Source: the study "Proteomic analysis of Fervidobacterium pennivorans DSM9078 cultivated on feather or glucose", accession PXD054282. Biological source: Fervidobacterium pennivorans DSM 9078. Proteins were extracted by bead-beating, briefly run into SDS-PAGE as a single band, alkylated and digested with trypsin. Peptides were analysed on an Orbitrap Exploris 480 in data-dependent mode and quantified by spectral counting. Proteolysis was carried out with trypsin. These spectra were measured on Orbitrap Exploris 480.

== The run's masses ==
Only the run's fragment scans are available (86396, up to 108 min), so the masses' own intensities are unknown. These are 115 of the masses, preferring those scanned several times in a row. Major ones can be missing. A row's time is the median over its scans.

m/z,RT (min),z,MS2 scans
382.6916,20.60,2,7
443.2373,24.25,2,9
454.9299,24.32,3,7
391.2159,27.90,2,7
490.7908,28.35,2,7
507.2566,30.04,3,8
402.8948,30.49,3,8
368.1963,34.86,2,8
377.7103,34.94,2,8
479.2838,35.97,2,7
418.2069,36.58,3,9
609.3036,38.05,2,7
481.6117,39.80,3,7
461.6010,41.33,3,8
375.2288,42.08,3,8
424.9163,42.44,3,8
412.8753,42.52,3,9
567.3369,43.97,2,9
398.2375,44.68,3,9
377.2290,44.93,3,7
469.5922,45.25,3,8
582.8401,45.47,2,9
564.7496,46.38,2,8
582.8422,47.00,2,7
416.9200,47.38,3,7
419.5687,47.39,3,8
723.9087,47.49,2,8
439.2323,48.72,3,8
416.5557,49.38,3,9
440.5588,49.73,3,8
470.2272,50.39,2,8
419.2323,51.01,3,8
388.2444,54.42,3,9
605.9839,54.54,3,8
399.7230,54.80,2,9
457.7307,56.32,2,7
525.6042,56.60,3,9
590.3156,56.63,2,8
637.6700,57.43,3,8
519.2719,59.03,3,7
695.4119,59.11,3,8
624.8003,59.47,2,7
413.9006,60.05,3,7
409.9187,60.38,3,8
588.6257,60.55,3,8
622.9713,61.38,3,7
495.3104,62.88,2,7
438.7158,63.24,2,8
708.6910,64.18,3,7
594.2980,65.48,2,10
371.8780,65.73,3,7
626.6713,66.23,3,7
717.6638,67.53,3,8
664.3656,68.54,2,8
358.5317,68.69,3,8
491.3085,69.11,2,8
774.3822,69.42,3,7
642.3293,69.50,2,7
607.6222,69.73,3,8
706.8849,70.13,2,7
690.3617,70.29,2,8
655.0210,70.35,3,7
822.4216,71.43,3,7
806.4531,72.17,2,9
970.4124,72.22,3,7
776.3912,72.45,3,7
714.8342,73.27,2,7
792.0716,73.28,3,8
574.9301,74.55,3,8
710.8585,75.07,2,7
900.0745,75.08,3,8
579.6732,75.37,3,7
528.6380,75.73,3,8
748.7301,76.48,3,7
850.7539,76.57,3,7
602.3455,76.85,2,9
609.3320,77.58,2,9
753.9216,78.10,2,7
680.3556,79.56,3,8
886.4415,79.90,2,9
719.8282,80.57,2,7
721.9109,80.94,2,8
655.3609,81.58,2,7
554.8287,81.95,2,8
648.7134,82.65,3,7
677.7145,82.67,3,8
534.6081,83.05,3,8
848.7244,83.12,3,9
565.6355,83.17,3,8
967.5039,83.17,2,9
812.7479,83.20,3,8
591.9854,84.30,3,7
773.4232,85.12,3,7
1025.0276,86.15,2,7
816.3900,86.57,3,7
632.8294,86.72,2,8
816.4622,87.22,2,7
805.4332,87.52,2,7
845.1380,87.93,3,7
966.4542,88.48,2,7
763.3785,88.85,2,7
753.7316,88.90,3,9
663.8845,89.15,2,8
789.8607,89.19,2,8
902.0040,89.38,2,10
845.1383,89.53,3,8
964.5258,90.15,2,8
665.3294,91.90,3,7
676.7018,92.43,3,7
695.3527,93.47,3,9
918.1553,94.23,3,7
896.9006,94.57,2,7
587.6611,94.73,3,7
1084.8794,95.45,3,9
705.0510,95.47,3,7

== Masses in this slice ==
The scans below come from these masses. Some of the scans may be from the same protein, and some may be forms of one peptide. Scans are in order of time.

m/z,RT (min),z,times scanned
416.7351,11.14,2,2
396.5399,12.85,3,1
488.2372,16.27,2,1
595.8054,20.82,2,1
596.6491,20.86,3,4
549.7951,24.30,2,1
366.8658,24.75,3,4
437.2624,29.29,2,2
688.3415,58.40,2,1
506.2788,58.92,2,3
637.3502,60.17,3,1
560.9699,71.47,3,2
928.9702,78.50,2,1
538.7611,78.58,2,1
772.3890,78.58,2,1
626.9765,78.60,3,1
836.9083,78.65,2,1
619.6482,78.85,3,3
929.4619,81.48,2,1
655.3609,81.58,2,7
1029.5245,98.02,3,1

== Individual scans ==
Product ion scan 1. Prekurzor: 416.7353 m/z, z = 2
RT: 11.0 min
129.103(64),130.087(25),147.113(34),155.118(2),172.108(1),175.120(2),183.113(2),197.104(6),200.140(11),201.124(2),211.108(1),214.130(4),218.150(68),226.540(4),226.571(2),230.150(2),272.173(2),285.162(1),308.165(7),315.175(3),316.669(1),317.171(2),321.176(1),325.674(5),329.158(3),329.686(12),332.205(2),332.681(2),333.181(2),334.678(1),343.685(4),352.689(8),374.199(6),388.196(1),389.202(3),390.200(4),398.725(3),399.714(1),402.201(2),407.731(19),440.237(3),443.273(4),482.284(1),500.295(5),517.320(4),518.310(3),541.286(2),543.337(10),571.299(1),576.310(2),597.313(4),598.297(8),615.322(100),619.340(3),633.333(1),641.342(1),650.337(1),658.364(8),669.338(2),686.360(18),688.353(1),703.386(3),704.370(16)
Annotated peaks:
* 147.113 = y1
* 218.150 = y2
* 333.181 = y3
* 390.200 = y4
* 619.340 = y6
* 214.130 = b2
* 315.175 = b3
* 443.273 = b4
* 500.295 = b5
* 615.322 = b6
* 308.165 = b6^2
* 686.360 = b7
* 343.685 = b7^2
* 129.103 = y1-H2O
* 130.087 = y1-NH3
* 200.140 = y2-H2O
* 201.124 = y2-NH3
* 197.104 = b2-NH3
* 482.284 = b5-H2O
* 597.313 = b6-H2O
* 598.297 = b6-NH3
* 669.338 = b7-NH3
* 334.678 = b7-H2O^2
* 658.364 = a7
* 407.731 = precursor-H2O^2
* 230.150 = internal TK
* 402.201 = internal TKGD
What it could be:
- GRTKGDAK 99%
Source protein: Large ribosomal subunit protein uL16 (rplP, H9UD90)

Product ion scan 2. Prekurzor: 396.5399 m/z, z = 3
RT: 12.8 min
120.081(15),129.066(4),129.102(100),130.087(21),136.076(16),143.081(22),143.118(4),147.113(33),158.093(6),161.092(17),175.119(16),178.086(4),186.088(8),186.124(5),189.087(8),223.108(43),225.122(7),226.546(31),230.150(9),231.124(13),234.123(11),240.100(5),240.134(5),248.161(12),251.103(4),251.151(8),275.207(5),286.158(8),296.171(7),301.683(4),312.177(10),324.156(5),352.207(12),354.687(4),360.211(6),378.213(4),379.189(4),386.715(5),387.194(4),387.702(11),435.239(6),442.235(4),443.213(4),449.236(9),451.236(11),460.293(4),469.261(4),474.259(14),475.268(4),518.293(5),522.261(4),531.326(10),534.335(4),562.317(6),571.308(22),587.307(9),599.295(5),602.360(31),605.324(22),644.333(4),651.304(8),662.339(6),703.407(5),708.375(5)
Annotated peaks:
* 147.113 = y1
* 248.161 = y2
* 474.259 = y4
* 571.308 = y5
* 286.158 = y5^2
* 708.375 = y6
* 354.687 = y6^2
* 469.261 = y8^2
* 251.103 = b2
* 129.102 = y1-H2O
* 130.087 = y1-NH3
* 230.150 = y2-H2O
* 599.295 = b5-H2O
* 223.108 = a2
* 324.156 = a3
* 136.076 = imm Y
What it could be:
- SYTKHPPETK 99%
Source protein: Large ribosomal subunit protein uL16 (rplP, H9UD90)

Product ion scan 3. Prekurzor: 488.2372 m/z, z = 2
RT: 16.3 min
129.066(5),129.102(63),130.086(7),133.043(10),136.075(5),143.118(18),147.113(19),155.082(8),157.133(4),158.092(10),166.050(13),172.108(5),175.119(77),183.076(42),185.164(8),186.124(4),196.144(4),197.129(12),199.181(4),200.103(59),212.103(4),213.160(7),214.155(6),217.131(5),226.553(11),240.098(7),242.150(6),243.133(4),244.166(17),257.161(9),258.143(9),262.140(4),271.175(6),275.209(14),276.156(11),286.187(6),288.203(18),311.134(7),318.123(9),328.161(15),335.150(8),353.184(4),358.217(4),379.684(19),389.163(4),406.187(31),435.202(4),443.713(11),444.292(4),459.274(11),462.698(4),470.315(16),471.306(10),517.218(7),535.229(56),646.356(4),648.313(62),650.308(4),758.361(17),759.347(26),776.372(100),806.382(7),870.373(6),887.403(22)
Annotated peaks:
* 175.119 = y1
* 335.150 = y2
* 406.187 = y3
* 535.229 = y4
* 648.313 = y5
* 776.372 = y6
* 200.103 = b2
* 328.161 = b3
* 158.092 = y1-NH3
* 318.123 = y2-NH3
* 389.163 = y3-NH3
* 517.218 = y4-H2O
* 758.361 = y6-H2O
* 759.347 = y6-NH3
* 379.684 = y6-H2O^2
* 887.403 = y7-NH3
* 443.713 = y7-H2O^2
* 183.076 = b2-NH3
* 311.134 = b3-NH3
* 172.108 = a2
* 214.155 = internal QI-CO
* 242.150 = internal QI
* 243.133 = internal IE
* 133.043 = imm C(cam)
What it could be:
- AQQIEAC(cam)R 99%
Source protein: Large ribosomal subunit protein uL16 (rplP, H9UD90)

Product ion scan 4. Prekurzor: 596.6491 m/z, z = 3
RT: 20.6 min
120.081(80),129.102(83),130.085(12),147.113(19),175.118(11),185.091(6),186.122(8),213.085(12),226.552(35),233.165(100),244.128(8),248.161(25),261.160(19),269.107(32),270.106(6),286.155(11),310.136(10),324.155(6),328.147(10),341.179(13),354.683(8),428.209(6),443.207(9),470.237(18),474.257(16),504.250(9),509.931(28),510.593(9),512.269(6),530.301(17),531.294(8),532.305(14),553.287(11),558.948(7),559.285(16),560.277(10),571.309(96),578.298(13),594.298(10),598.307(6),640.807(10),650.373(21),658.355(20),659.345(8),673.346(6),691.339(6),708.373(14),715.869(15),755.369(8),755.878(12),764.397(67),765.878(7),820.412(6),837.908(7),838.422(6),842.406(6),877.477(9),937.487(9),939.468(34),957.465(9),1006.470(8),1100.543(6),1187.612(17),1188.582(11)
Compared with scan 2, this peptide measures about 600.33 Da heavier. Shared peaks include scan 2's y1, y2, y4, y5, y5^2, y6 and y6^2.
Annotated peaks:
* 147.113 = y1
* 248.161 = y2
* 474.257 = y4
* 571.309 = y5
* 286.155 = y5^2
* 708.373 = y6
* 354.683 = y6^2
* 1187.612 = y10
* 594.298 = y10^2
* 658.355 = y11^2
* 715.869 = y12^2
* 764.397 = y13^2
* 509.931 = y13^3
* 261.160 = b2
* 129.102 = y1-H2O
* 130.085 = y1-NH3
* 691.339 = y6-NH3
* 755.878 = y13-NH3^2
* 233.165 = a2
* 244.128 = internal DK
* 324.155 = internal PPE
* 341.179 = internal PDK
* 120.081 = imm F
What it could be:
- IFPDKSYTKHPPETK 99%
Source protein: Large ribosomal subunit protein uL16 (rplP, H9UD90)

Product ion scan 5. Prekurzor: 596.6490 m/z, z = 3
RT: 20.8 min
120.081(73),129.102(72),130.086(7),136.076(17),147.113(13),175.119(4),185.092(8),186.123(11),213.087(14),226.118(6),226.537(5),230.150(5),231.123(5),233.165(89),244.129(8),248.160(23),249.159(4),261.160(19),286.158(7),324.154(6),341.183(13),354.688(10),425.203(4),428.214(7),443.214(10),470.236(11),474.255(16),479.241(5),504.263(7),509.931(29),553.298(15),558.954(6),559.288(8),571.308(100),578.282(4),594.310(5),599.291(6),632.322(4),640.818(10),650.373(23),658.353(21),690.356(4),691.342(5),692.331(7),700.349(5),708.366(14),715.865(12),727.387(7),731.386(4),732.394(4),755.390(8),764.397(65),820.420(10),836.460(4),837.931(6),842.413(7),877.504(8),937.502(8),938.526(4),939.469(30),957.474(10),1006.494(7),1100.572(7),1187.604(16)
Same precursor as scan 4 and at about the same time. Recurring here: that scan's y6, y6^2, y10, y10^2, y11^2, y12^2, y13^2 and y13^3.
Annotated peaks:
* 147.113 = y1
* 248.160 = y2
* 474.255 = y4
* 571.308 = y5
* 286.158 = y5^2
* 708.366 = y6
* 354.688 = y6^2
* 836.460 = y7
* 937.502 = y8
* 1100.572 = y9
* 1187.604 = y10
* 594.310 = y10^2
* 658.353 = y11^2
* 715.865 = y12^2
* 764.397 = y13^2
* 509.931 = y13^3
* 837.931 = y14^2
* 558.954 = y14^3
* 261.160 = b2
* 129.102 = y1-H2O
* 130.086 = y1-NH3
* 230.150 = y2-H2O
* 553.298 = y5-H2O
* 690.356 = y6-H2O
* 691.342 = y6-NH3
* 755.390 = y13-H2O^2
* 233.165 = a2
* 185.092 = internal PD-CO
* 213.087 = internal PD
* 244.129 = internal DK
* 324.154 = internal PPE
* 341.183 = internal PDK
* 425.203 = internal PPET
* 428.214 = internal PDKS
* 120.081 = imm F
* 136.076 = imm Y
* 559.288 = y14^3 13C
What it could be:
- IFPDKSYTKHPPETK 99%
Source protein: Large ribosomal subunit protein uL16 (rplP, H9UD90)

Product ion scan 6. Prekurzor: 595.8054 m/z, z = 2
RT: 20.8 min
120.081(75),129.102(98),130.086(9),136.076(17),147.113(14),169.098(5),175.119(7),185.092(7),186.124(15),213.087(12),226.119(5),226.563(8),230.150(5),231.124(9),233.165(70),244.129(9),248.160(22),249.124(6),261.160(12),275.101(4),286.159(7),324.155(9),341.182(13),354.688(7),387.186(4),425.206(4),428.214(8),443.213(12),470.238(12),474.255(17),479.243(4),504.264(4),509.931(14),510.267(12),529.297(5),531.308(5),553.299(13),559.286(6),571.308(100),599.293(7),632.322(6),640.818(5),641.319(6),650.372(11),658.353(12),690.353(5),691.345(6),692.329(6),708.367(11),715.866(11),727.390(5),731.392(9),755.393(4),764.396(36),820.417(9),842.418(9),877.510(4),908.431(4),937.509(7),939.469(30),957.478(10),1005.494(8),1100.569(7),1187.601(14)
Annotated peaks:
* 147.113 = y1
* 248.160 = y2
* 474.255 = y4
* 571.308 = y5
* 286.159 = y5^2
* 708.367 = y6
* 354.688 = y6^2
* 937.509 = y8
* 1100.569 = y9
* 129.102 = y1-H2O
* 130.086 = y1-NH3
* 230.150 = y2-H2O
* 553.299 = y5-H2O
* 690.353 = y6-H2O
* 691.345 = y6-NH3
* 599.293 = b5-H2O
* 324.155 = a3
* 1187.601 = precursor
* 425.206 = internal PPET
* 136.076 = imm Y
What it could be:
- SYTKHPPETK isolated at M+3 90%
Source protein: Large ribosomal subunit protein uL16 (rplP, H9UD90)

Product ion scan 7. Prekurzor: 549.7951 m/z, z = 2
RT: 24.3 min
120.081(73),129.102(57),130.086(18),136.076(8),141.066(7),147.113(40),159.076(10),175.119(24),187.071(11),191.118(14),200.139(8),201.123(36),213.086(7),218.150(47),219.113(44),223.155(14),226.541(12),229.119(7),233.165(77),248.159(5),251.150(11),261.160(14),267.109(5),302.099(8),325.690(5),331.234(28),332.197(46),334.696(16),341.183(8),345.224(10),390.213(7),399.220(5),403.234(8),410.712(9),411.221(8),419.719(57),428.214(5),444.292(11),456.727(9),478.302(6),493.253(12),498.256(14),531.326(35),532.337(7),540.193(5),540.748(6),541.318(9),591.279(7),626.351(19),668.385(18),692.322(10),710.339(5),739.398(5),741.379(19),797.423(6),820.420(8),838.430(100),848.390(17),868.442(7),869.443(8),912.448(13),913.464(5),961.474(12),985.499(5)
Compared with scan 5, this peptide measures about 689.35 Da lighter. The peaks in common include that scan's b2, y1 and y2. Moved by the same mass, divided by the ion's charge: that scan's y9 to 411.221 (y3 here), y10 to 498.256 (y4 here), y13^2 to 419.719 (y7^2 here), y14^2 to 493.253 (y8^2 here).
Annotated peaks:
* 147.113 = y1
* 248.159 = y2
* 411.221 = y3
* 498.256 = y4
* 626.351 = y5
* 741.379 = y6
* 838.430 = y7
* 419.719 = y7^2
* 985.499 = y8
* 493.253 = y8^2
* 261.160 = b2
* 129.102 = y1-H2O
* 130.086 = y1-NH3
* 820.420 = y7-H2O
* 410.712 = y7-H2O^2
* 233.165 = a2
* 213.086 = internal PD
* 341.183 = internal PDK
* 428.214 = internal PDKS
* 591.279 = internal PDKSY
* 692.322 = internal PDKSYT
* 120.081 = imm F
* 136.076 = imm Y
What it could be:
- IFPDKSYTK 99%
Source protein: Large ribosomal subunit protein uL16 (rplP, H9UD90)

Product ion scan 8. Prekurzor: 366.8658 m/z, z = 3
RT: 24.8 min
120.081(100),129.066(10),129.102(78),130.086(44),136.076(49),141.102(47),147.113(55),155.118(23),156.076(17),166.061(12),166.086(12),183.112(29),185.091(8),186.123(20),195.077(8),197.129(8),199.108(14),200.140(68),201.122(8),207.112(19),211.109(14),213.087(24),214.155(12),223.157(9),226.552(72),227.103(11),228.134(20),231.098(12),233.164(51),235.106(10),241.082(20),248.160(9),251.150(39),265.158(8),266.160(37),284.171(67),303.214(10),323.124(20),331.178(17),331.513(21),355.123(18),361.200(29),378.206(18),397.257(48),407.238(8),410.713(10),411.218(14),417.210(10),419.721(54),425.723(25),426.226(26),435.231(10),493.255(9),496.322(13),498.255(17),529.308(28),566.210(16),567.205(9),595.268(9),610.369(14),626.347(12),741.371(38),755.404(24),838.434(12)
Same neutral mass as scan 7, in a different charge state. The peaks in common include that scan's y2, y3, y4, y5, y6, y7, y7^2 and y8^2.
Annotated peaks:
* 147.113 = y1
* 248.160 = y2
* 411.218 = y3
* 498.255 = y4
* 626.347 = y5
* 741.371 = y6
* 838.434 = y7
* 419.721 = y7^2
* 493.255 = y8^2
* 426.226 = b7^2
* 129.102 = y1-H2O
* 130.086 = y1-NH3
* 410.713 = y7-H2O^2
* 417.210 = b7-H2O^2
* 233.164 = a2
* 120.081 = imm F
* 136.076 = imm Y
What it could be:
- IFPDKSYTK 99%
Source protein: Large ribosomal subunit protein uL16 (rplP, H9UD90)

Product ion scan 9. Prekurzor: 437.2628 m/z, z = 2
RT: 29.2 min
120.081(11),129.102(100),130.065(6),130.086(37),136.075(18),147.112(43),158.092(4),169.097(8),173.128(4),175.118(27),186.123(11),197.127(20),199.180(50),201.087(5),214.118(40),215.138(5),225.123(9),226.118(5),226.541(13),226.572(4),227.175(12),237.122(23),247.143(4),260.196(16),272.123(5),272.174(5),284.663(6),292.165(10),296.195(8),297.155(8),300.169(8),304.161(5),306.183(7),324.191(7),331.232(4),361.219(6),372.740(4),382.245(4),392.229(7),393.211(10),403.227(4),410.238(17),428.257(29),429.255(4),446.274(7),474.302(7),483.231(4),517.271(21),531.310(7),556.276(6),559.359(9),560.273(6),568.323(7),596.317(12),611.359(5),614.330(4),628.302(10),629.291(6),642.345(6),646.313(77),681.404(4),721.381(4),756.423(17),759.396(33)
Annotated peaks:
* 147.112 = y1
* 260.196 = y2
* 446.274 = y3
* 559.359 = y4
* 372.740 = y6^2
* 614.330 = b5
* 129.102 = y1-H2O
* 130.086 = y1-NH3
* 429.255 = y3-NH3
* 297.155 = b3-H2O
* 410.238 = b4-H2O
* 596.317 = b5-H2O
What it could be:
- EGKLWIK 98%
Source protein: Large ribosomal subunit protein uL16 (rplP, H9UD90)
Further peaks fit a co-eluting peptide: TYKYPQAEALK, charge 3, m/z 437.90; its peaks: y3 331.232, b3 393.211, y5 531.310, b4 556.276, y7 756.423

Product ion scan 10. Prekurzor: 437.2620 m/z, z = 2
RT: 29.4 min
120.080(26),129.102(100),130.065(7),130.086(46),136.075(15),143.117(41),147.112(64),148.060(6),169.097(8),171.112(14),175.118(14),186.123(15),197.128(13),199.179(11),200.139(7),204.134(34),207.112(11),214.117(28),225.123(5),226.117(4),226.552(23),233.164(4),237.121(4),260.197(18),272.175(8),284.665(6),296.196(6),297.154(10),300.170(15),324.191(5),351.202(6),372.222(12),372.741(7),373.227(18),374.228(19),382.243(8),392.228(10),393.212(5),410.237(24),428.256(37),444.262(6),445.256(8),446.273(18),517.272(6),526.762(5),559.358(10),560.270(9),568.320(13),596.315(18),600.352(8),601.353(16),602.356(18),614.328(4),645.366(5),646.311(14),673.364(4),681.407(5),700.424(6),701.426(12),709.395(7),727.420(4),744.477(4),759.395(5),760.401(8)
The same precursor as scan 9 and at about the same time. Shared peaks include that scan's b5, y1, y2, y3, y4 and y6^2.
Annotated peaks:
* 147.112 = y1
* 260.197 = y2
* 446.273 = y3
* 559.358 = y4
* 744.477 = y6
* 372.741 = y6^2
* 428.256 = b4
* 614.328 = b5
* 727.420 = b6
* 129.102 = y1-H2O
* 130.086 = y1-NH3
* 297.154 = b3-H2O
* 410.237 = b4-H2O
* 596.315 = b5-H2O
* 709.395 = b6-H2O
What it could be:
- EGKLWIK 99%
Source protein: Large ribosomal subunit protein uL16 (rplP, H9UD90)

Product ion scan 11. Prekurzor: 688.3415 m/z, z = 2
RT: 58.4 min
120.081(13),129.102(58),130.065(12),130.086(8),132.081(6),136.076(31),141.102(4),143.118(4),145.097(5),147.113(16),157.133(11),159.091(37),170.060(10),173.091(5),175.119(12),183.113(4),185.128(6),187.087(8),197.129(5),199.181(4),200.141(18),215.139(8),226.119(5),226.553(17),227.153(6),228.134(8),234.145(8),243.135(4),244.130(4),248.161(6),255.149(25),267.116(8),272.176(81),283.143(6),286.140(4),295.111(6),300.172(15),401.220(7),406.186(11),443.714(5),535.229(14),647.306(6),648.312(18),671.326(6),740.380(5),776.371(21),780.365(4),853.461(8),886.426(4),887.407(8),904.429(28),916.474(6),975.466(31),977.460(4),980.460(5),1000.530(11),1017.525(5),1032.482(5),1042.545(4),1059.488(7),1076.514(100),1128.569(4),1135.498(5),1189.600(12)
Against scan 3, the neutral mass is about 400.21 Da heavier. The peaks in common include that scan's y1, y3, y4, y5 and y6.
Annotated peaks:
* 175.119 = y1
* 406.186 = y3
* 535.229 = y4
* 648.312 = y5
* 776.371 = y6
* 904.429 = y7
* 975.466 = y8
* 1076.514 = y9
* 1189.600 = y10
* 300.172 = b2
* 401.220 = b3
* 886.426 = y7-H2O
* 887.407 = y7-NH3
* 443.714 = y7-H2O^2
* 1059.488 = y9-NH3
* 272.176 = a2
* 145.097 = internal TA-CO
* 173.091 = internal TA
* 197.129 = internal IT-H2O
* 215.139 = internal IT
* 243.135 = internal IE
* 159.091 = imm W
What it could be:
- WITAQQIEAC(cam)R 99%
Source protein: Large ribosomal subunit protein uL16 (rplP, H9UD90)

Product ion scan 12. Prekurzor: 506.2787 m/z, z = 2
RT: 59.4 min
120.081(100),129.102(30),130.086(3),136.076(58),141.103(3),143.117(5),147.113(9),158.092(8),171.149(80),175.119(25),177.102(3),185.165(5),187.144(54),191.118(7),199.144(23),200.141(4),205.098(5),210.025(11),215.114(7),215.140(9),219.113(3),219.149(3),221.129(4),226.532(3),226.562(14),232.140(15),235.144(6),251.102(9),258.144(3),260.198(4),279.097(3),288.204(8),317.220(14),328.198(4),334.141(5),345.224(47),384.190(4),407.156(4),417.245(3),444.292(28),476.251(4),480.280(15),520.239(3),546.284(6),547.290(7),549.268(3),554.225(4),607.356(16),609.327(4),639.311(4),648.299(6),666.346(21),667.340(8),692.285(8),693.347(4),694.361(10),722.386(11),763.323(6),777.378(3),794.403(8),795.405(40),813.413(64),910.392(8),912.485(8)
Annotated peaks:
* 147.113 = y1
* 260.198 = y2
* 317.220 = y3
* 480.280 = y4
* 609.327 = y5
* 666.346 = y6
* 813.413 = y7
* 912.485 = y8
* 199.144 = b2
* 129.102 = y1-H2O
* 130.086 = y1-NH3
* 795.405 = y7-H2O
* 328.198 = b3-H2O
* 171.149 = a2
* 177.102 = internal FG-CO
* 205.098 = internal FG
* 334.141 = internal FGE
* 407.156 = internal GEYG
* 120.081 = imm F
* 136.076 = imm Y
What it could be:
- VVFGEYGLK 99%
Source protein: Large ribosomal subunit protein uL16 (rplP, H9UD90)

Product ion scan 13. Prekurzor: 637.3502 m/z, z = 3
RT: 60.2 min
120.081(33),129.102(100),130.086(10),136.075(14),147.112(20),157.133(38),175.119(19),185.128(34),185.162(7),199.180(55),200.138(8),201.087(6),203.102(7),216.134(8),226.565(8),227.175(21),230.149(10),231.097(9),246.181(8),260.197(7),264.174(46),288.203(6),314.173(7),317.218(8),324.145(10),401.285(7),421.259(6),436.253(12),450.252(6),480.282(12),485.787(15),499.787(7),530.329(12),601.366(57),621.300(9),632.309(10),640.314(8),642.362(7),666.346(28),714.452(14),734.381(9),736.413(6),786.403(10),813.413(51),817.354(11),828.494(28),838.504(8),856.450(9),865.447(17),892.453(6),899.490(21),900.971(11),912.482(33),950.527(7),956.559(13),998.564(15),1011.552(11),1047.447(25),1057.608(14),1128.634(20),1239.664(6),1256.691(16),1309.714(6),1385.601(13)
Relative to scan 12, the neutral mass is about 898.49 Da heavier. The peaks in common include that scan's y1, y2, y3, y4, y6, y7 and y8.
Annotated peaks:
* 147.112 = y1
* 260.197 = y2
* 317.218 = y3
* 480.282 = y4
* 666.346 = y6
* 813.413 = y7
* 912.482 = y8
* 1011.552 = y9
* 1309.714 = y13
* 230.149 = b2
* 786.403 = b9
* 899.490 = b10
* 450.252 = b10^2
* 998.564 = b11
* 499.787 = b11^2
* 129.102 = y1-H2O
* 130.086 = y1-NH3
* 642.362 = b14-H2O^2
* 120.081 = imm F
* 136.075 = imm Y
What it could be:
- TKGDAKGGALVVFGEYGLK 99%
Source protein: Large ribosomal subunit protein uL16 (rplP, H9UD90)

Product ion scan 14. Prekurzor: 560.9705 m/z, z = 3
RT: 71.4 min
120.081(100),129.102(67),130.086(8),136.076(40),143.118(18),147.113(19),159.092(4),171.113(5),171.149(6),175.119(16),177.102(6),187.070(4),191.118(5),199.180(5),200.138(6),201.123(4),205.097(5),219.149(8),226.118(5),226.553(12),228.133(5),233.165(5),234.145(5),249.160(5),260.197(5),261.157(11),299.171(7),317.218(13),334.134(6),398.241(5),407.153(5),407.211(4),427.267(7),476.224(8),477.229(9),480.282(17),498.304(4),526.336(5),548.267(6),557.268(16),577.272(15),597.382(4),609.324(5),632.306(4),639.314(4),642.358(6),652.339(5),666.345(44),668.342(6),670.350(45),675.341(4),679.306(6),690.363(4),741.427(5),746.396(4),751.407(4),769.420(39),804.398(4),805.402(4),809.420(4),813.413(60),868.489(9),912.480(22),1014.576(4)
Compared with scan 13, this peptide measures about 229.14 Da lighter. Recurring here: scan 13's y1, y2, y3, y4, y6, y7 and y8. Moved by the same mass: scan 13's b9 to 557.268 (b7 here), b10 to 670.350 (b8 here), b11 to 769.420 (b9 here).
Annotated peaks:
* 147.113 = y1
* 260.197 = y2
* 317.218 = y3
* 480.282 = y4
* 609.324 = y5
* 666.345 = y6
* 813.413 = y7
* 407.211 = y7^2
* 912.480 = y8
* 557.268 = b7
* 670.350 = b8
* 769.420 = b9
* 868.489 = b10
* 129.102 = y1-H2O
* 130.086 = y1-NH3
* 652.339 = b8-H2O
* 751.407 = b9-H2O
* 642.358 = a8
* 741.427 = a9
* 143.118 = internal GL-CO
* 171.113 = internal GL
* 177.102 = internal FG-CO
* 187.070 = internal DA
* 200.138 = internal AK
* 205.097 = internal FG
* 299.171 = internal GGAL
* 407.153 = internal GEYG
* 120.081 = imm F
* 136.076 = imm Y
What it could be:
- GDAKGGALVVFGEYGLK 99%
Source protein: Large ribosomal subunit protein uL16 (rplP, H9UD90)

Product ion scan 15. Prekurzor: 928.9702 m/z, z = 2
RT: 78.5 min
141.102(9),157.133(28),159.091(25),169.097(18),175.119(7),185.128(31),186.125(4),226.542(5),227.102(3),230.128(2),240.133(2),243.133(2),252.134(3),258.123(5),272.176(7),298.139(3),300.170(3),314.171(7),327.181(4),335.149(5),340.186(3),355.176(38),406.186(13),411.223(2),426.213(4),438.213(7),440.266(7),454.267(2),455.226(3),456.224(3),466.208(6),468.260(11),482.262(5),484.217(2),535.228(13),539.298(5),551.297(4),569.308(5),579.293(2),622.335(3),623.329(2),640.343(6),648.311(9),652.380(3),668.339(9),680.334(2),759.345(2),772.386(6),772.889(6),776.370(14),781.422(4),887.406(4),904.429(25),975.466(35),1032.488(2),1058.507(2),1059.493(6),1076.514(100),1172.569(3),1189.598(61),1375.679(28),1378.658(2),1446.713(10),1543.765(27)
Relative to scan 11, this peptide measures about 481.26 Da heavier. Shared peaks include that scan's y3, y4, y5, y6, y7, y8, y9 and y10. Shifted by that mass: that scan's b2 to 781.422 (b7 here).
Annotated peaks:
* 175.119 = y1
* 335.149 = y2
* 406.186 = y3
* 535.228 = y4
* 648.311 = y5
* 776.370 = y6
* 904.429 = y7
* 975.466 = y8
* 1076.514 = y9
* 1189.598 = y10
* 1375.679 = y11
* 1446.713 = y12
* 1543.765 = y13
* 772.386 = y13^2
* 185.128 = b2
* 314.171 = b3
* 411.223 = b4
* 482.262 = b5
* 668.339 = b6
* 781.422 = b7
* 759.345 = y6-NH3
* 887.406 = y7-NH3
* 1058.507 = y9-H2O
* 1059.493 = y9-NH3
* 1172.569 = y10-NH3
* 157.133 = a2
* 454.267 = a5
* 640.343 = a6
* 141.102 = internal PA-CO
* 169.097 = internal PA
* 227.102 = internal EP
* 230.128 = internal AW-CO
* 243.133 = internal LE
* 258.123 = internal AW
* 272.176 = internal WI-CO
* 298.139 = internal EPA
* 300.170 = internal WI
* 340.186 = internal LEP
* 355.176 = internal PAW
* 468.260 = internal PAWI
* 484.217 = internal EPAW
* 569.308 = internal PAWIT
* 159.091 = imm W
* 772.889 = y13^2 13C
What it could be:
- ALEPAWITAQQIEAC(cam)R 99%
Source protein: Large ribosomal subunit protein uL16 (rplP, H9UD90)

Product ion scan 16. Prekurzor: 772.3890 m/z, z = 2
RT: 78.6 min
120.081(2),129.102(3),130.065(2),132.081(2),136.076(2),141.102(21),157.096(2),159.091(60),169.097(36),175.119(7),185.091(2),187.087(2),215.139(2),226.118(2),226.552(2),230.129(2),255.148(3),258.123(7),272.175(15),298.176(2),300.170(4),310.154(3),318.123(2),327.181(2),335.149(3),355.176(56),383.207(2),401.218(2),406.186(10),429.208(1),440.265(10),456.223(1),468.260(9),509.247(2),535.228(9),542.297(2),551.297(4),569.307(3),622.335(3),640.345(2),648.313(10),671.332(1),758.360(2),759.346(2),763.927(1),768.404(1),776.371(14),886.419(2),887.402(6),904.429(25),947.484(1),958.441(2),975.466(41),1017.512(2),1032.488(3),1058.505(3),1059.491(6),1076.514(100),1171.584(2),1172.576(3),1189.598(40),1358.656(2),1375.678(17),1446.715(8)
Against scan 11, the neutral mass is about 168.10 Da heavier. The peaks in common include that scan's y3, y4, y5, y6, y7, y8, y9 and y10. Shifted by that mass: that scan's b2 to 468.260 (b4 here), b3 to 569.307 (b5 here).
Annotated peaks:
* 175.119 = y1
* 335.149 = y2
* 406.186 = y3
* 535.228 = y4
* 648.313 = y5
* 776.371 = y6
* 904.429 = y7
* 975.466 = y8
* 1076.514 = y9
* 1189.598 = y10
* 1375.678 = y11
* 1446.715 = y12
* 169.097 = b2
* 355.176 = b3
* 468.260 = b4
* 569.307 = b5
* 640.345 = b6
* 768.404 = b7
* 318.123 = y2-NH3
* 758.360 = y6-H2O
* 759.346 = y6-NH3
* 886.419 = y7-H2O
* 887.402 = y7-NH3
* 958.441 = y8-NH3
* 1058.505 = y9-H2O
* 1059.491 = y9-NH3
* 1171.584 = y10-H2O
* 1172.576 = y10-NH3
* 1358.656 = y11-NH3
* 551.297 = b5-H2O
* 622.335 = b6-H2O
* 141.102 = a2
* 327.181 = a3
* 440.265 = a4
* 215.139 = internal IT
* 230.129 = internal AW-CO
* 258.123 = internal AW
* 272.175 = internal WI-CO
* 300.170 = internal WI
* 383.207 = internal WIT-H2O
* 401.218 = internal WIT
* 429.208 = internal TAQQ
* 159.091 = imm W
What it could be:
- PAWITAQQIEAC(cam)R 99%
Source protein: Large ribosomal subunit protein uL16 (rplP, H9UD90)

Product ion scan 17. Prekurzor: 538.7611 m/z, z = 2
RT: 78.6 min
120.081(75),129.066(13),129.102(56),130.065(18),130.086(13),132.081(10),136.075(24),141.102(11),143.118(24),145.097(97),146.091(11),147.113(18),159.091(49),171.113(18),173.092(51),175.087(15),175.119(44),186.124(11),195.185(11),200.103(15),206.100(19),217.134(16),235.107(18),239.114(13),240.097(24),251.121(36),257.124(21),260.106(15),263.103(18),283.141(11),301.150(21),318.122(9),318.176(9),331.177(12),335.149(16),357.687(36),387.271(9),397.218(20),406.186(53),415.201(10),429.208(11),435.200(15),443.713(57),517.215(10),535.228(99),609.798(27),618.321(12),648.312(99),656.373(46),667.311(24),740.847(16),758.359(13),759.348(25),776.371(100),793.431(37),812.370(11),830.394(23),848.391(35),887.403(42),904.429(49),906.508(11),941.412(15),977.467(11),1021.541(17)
Against scan 3, the neutral mass is about 101.05 Da heavier. Recurring here: that scan's y1, y2, y3, y4, y5 and y6. Moved by the same mass: scan 3's b2 to 301.150 (b3 here), b3 to 429.208 (b4 here).
Annotated peaks:
* 175.119 = y1
* 335.149 = y2
* 406.186 = y3
* 535.228 = y4
* 648.312 = y5
* 776.371 = y6
* 904.429 = y7
* 173.092 = b2
* 301.150 = b3
* 429.208 = b4
* 318.122 = y2-NH3
* 517.215 = y4-H2O
* 758.359 = y6-H2O
* 759.348 = y6-NH3
* 887.403 = y7-NH3
* 443.713 = y7-H2O^2
* 283.141 = b3-H2O
* 145.097 = a2
* 200.103 = internal AQ
* 257.124 = internal QQ
What it could be:
- TAQQIEAC(cam)R 99%
Source protein: Large ribosomal subunit protein uL16 (rplP, H9UD90)

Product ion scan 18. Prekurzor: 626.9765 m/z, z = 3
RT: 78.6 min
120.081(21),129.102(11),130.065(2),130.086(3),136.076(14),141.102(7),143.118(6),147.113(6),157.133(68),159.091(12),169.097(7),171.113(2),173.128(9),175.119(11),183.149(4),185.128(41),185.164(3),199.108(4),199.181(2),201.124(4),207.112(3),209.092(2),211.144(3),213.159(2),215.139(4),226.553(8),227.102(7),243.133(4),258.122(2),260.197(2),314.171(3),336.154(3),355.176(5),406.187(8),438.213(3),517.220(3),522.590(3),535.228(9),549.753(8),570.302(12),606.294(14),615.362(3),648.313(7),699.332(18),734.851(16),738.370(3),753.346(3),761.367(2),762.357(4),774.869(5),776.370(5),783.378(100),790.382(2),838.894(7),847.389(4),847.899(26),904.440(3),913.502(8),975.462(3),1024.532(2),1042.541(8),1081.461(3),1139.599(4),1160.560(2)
Annotated peaks: -
What it could be: no peptide assigned

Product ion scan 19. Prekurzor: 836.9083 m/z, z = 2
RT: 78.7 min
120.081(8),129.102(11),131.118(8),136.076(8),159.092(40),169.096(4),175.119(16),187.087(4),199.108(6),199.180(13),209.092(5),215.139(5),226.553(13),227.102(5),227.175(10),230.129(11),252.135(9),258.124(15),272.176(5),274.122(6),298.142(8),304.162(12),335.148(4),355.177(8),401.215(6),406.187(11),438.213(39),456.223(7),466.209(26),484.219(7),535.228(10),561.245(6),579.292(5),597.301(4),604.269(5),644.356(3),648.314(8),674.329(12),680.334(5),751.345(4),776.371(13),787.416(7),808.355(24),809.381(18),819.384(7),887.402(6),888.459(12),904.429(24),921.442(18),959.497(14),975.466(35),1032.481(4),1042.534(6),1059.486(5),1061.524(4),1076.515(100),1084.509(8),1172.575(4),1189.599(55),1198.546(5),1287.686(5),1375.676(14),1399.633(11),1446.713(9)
Against scan 16, this peptide measures about 129.04 Da heavier. Recurring here: scan 16's y5, y6, y7, y8, y9, y10, y11 and y12. Moved by the same mass: scan 16's b2 to 298.142 (b3 here), b3 to 484.219 (b4 here), b4 to 597.301 (b5 here).
Annotated peaks:
* 175.119 = y1
* 335.148 = y2
* 406.187 = y3
* 535.228 = y4
* 648.314 = y5
* 776.371 = y6
* 904.429 = y7
* 975.466 = y8
* 1076.515 = y9
* 1189.599 = y10
* 1375.676 = y11
* 1446.713 = y12
* 227.102 = b2
* 298.142 = b3
* 484.219 = b4
* 597.301 = b5
* 887.402 = y7-NH3
* 1059.486 = y9-NH3
* 1172.575 = y10-NH3
* 209.092 = b2-H2O
* 466.209 = b4-H2O
* 579.292 = b5-H2O
* 680.334 = b6-H2O
* 199.108 = a2
* 456.223 = a4
* 169.096 = internal PA
* 215.139 = internal IT
* 230.129 = internal AW-CO
* 258.124 = internal AW
* 355.177 = internal PAW
* 401.215 = internal WIT
* 159.092 = imm W
What it could be:
- EPAWITAQQIEAC(cam)R 99%
Source protein: Large ribosomal subunit protein uL16 (rplP, H9UD90)

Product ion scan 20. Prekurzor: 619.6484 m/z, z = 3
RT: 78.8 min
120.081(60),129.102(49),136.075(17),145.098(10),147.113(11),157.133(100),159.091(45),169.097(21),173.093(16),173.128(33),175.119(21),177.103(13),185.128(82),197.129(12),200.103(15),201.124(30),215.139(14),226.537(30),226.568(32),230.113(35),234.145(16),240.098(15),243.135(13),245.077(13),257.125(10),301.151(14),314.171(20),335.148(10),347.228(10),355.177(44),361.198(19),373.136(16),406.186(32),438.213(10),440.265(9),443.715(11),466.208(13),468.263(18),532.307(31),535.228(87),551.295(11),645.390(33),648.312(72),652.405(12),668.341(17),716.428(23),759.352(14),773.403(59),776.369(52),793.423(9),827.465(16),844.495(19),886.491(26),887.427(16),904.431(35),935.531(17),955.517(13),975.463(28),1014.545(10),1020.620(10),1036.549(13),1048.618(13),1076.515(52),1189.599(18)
Same neutral mass as scan 15, in a different charge state and at about the same time. The peaks in common include that scan's y3, y4, y5, y6, y7, y8, y9 and y10.
Annotated peaks:
* 175.119 = y1
* 335.148 = y2
* 406.186 = y3
* 535.228 = y4
* 648.312 = y5
* 776.369 = y6
* 904.431 = y7
* 975.463 = y8
* 1076.515 = y9
* 1189.599 = y10
* 185.128 = b2
* 314.171 = b3
* 668.341 = b6
* 443.715 = y7-H2O^2
* 157.133 = a2
* 145.098 = internal TA-CO
* 169.097 = internal PA
* 173.093 = internal TA
* 197.129 = internal IT-H2O
* 200.103 = internal AQ
* 215.139 = internal IT
* 243.135 = internal LE
* 257.125 = internal QQ
* 301.151 = internal TAQ
* 355.177 = internal PAW
* 468.263 = internal PAWI
* 159.091 = imm W
What it could be:
- ALEPAWITAQQIEAC(cam)R 99%
Source protein: Large ribosomal subunit protein uL16 (rplP, H9UD90)
Further peaks fit a co-eluting peptide: KVTTVEDIQQALGQLSK, charge 3, m/z 620.01; its peaks: y1 147.113, y2 234.145, y3 347.228, y5 532.307, y6 645.390, y7 716.428, b7 773.403, b8 886.491, b9 1014.545

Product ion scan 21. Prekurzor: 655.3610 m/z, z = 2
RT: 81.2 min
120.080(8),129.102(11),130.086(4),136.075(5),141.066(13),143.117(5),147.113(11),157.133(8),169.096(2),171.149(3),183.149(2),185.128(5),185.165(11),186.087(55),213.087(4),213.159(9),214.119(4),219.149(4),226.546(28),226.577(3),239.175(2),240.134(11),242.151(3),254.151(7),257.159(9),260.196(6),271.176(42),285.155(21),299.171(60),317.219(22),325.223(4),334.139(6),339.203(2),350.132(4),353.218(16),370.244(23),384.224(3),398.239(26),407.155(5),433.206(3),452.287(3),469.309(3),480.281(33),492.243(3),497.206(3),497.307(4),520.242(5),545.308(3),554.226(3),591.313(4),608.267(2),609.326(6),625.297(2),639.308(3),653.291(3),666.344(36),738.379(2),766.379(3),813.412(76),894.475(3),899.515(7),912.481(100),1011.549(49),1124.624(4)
Relative to scan 12, this peptide measures about 298.16 Da heavier. Shared peaks include scan 12's y1, y2, y3, y4, y5, y6, y7 and y8. Moved by the same mass: scan 12's b2 to 497.307 (b6 here).
Annotated peaks:
* 147.113 = y1
* 260.196 = y2
* 317.219 = y3
* 480.281 = y4
* 609.326 = y5
* 666.344 = y6
* 813.412 = y7
* 912.481 = y8
* 1011.549 = y9
* 1124.624 = y10
* 186.087 = b3
* 299.171 = b4
* 398.239 = b5
* 497.307 = b6
* 129.102 = y1-H2O
* 130.086 = y1-NH3
* 591.313 = y5-H2O
* 894.475 = y8-H2O
* 271.176 = a4
* 370.244 = a5
* 469.309 = a6
* 157.133 = internal AL-CO
* 185.128 = internal AL
* 185.165 = internal LV-CO
* 213.159 = internal LV
* 242.151 = internal GAL
* 334.139 = internal FGE
* 350.132 = internal GEY
* 407.155 = internal GEYG
* 433.206 = internal VFGE
* 120.080 = imm F
* 136.075 = imm Y
What it could be:
- GGALVVFGEYGLK 99%
Source protein: Large ribosomal subunit protein uL16 (rplP, H9UD90)

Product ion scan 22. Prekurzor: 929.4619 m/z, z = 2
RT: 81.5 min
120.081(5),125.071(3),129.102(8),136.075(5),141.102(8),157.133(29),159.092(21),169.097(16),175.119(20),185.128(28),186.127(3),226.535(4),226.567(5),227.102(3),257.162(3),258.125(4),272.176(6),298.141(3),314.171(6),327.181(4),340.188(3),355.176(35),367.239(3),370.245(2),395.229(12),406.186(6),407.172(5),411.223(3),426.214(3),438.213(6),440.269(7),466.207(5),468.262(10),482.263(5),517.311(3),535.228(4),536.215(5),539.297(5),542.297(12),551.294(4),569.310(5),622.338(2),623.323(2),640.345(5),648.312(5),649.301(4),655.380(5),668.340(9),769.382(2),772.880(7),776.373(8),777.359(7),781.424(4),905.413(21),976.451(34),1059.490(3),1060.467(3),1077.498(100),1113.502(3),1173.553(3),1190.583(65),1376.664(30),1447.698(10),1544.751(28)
Against scan 15, this peptide measures about 0.98 Da heavier. The peaks in common include that scan's b5, b6, b7, y1, y3, y4, y5 and y6. Shifted by that mass: that scan's y7 to 905.413, y8 to 976.451, y9 to 1077.498, y10 to 1190.583, y11 to 1376.664.
Annotated peaks:
* 175.119 = y1
* 406.186 = y3
* 535.228 = y4
* 648.312 = y5
* 776.373 = y6
* 905.413 = y7
* 976.451 = y8
* 1077.498 = y9
* 1190.583 = y10
* 1376.664 = y11
* 1447.698 = y12
* 1544.751 = y13
* 772.880 = y13^2
* 185.128 = b2
* 314.171 = b3
* 411.223 = b4
* 482.263 = b5
* 668.340 = b6
* 781.424 = b7
* 1059.490 = y9-H2O
* 1060.467 = y9-NH3
* 1173.553 = y10-NH3
* 157.133 = a2
* 640.345 = a6
* 141.102 = internal PA-CO
* 169.097 = internal PA
* 227.102 = internal EP
* 258.125 = internal AW
* 298.141 = internal EPA
* 340.188 = internal LEP
* 355.176 = internal PAW
* 468.262 = internal PAWI
* 569.310 = internal PAWIT
* 159.092 = imm W
What it could be:
- ALEPAWITAQ(deam)QIEAC(cam)R 60%
- ALEPAWITAQQ(deam)IEAC(cam)R 35%
The doubt is over which residue is modified.
Source protein: Large ribosomal subunit protein uL16 (rplP, H9UD90)

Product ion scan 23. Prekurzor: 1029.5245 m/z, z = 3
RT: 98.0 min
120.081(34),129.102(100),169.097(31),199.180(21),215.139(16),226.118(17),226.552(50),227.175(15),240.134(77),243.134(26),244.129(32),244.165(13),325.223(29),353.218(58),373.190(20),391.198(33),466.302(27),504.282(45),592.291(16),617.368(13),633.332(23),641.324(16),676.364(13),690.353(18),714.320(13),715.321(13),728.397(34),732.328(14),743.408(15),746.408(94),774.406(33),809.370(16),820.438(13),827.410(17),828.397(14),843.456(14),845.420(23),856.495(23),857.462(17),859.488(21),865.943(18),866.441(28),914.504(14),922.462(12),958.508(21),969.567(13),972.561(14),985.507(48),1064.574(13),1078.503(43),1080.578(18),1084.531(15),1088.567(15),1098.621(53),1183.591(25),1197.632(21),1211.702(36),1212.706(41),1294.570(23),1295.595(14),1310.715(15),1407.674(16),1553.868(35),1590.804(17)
Annotated peaks: -
What it could be: unassigned

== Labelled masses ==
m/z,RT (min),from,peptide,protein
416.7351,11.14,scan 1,GRTKGDAK,rplP
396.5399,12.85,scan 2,SYTKHPPETK,rplP
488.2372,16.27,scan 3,AQQIEAC(cam)R,rplP
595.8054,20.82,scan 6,SYTKHPPETK isolated at M+3,rplP
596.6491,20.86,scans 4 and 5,IFPDKSYTKHPPETK,rplP
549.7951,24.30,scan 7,IFPDKSYTK,rplP
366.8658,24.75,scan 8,IFPDKSYTK,rplP
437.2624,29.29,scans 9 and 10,EGKLWIK,rplP
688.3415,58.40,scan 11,WITAQQIEAC(cam)R,rplP
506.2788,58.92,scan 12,VVFGEYGLK,rplP
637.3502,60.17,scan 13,TKGDAKGGALVVFGEYGLK,rplP
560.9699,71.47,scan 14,GDAKGGALVVFGEYGLK,rplP
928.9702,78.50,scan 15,ALEPAWITAQQIEAC(cam)R,rplP
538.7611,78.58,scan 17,TAQQIEAC(cam)R,rplP
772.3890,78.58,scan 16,PAWITAQQIEAC(cam)R,rplP
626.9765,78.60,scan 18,unknown,-
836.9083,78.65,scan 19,EPAWITAQQIEAC(cam)R,rplP
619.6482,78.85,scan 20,ALEPAWITAQQIEAC(cam)R,rplP
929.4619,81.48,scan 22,ALEPAWITAQ(deam)QIEAC(cam)R (site uncertain),rplP
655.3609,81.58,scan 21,GGALVVFGEYGLK,rplP
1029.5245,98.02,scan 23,unknown,-

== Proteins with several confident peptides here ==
- Scans 1, 2, 3, 4, 5, 6, 7, 8, 9, 10, 11, 12, 13, 14, 15, 16, 17, 19, 20, 21 and 22: 15 peptides of Large ribosomal subunit protein uL16 (rplP, H9UD90). These scans cover residues 15-51 and 61-82 of its 142 residues.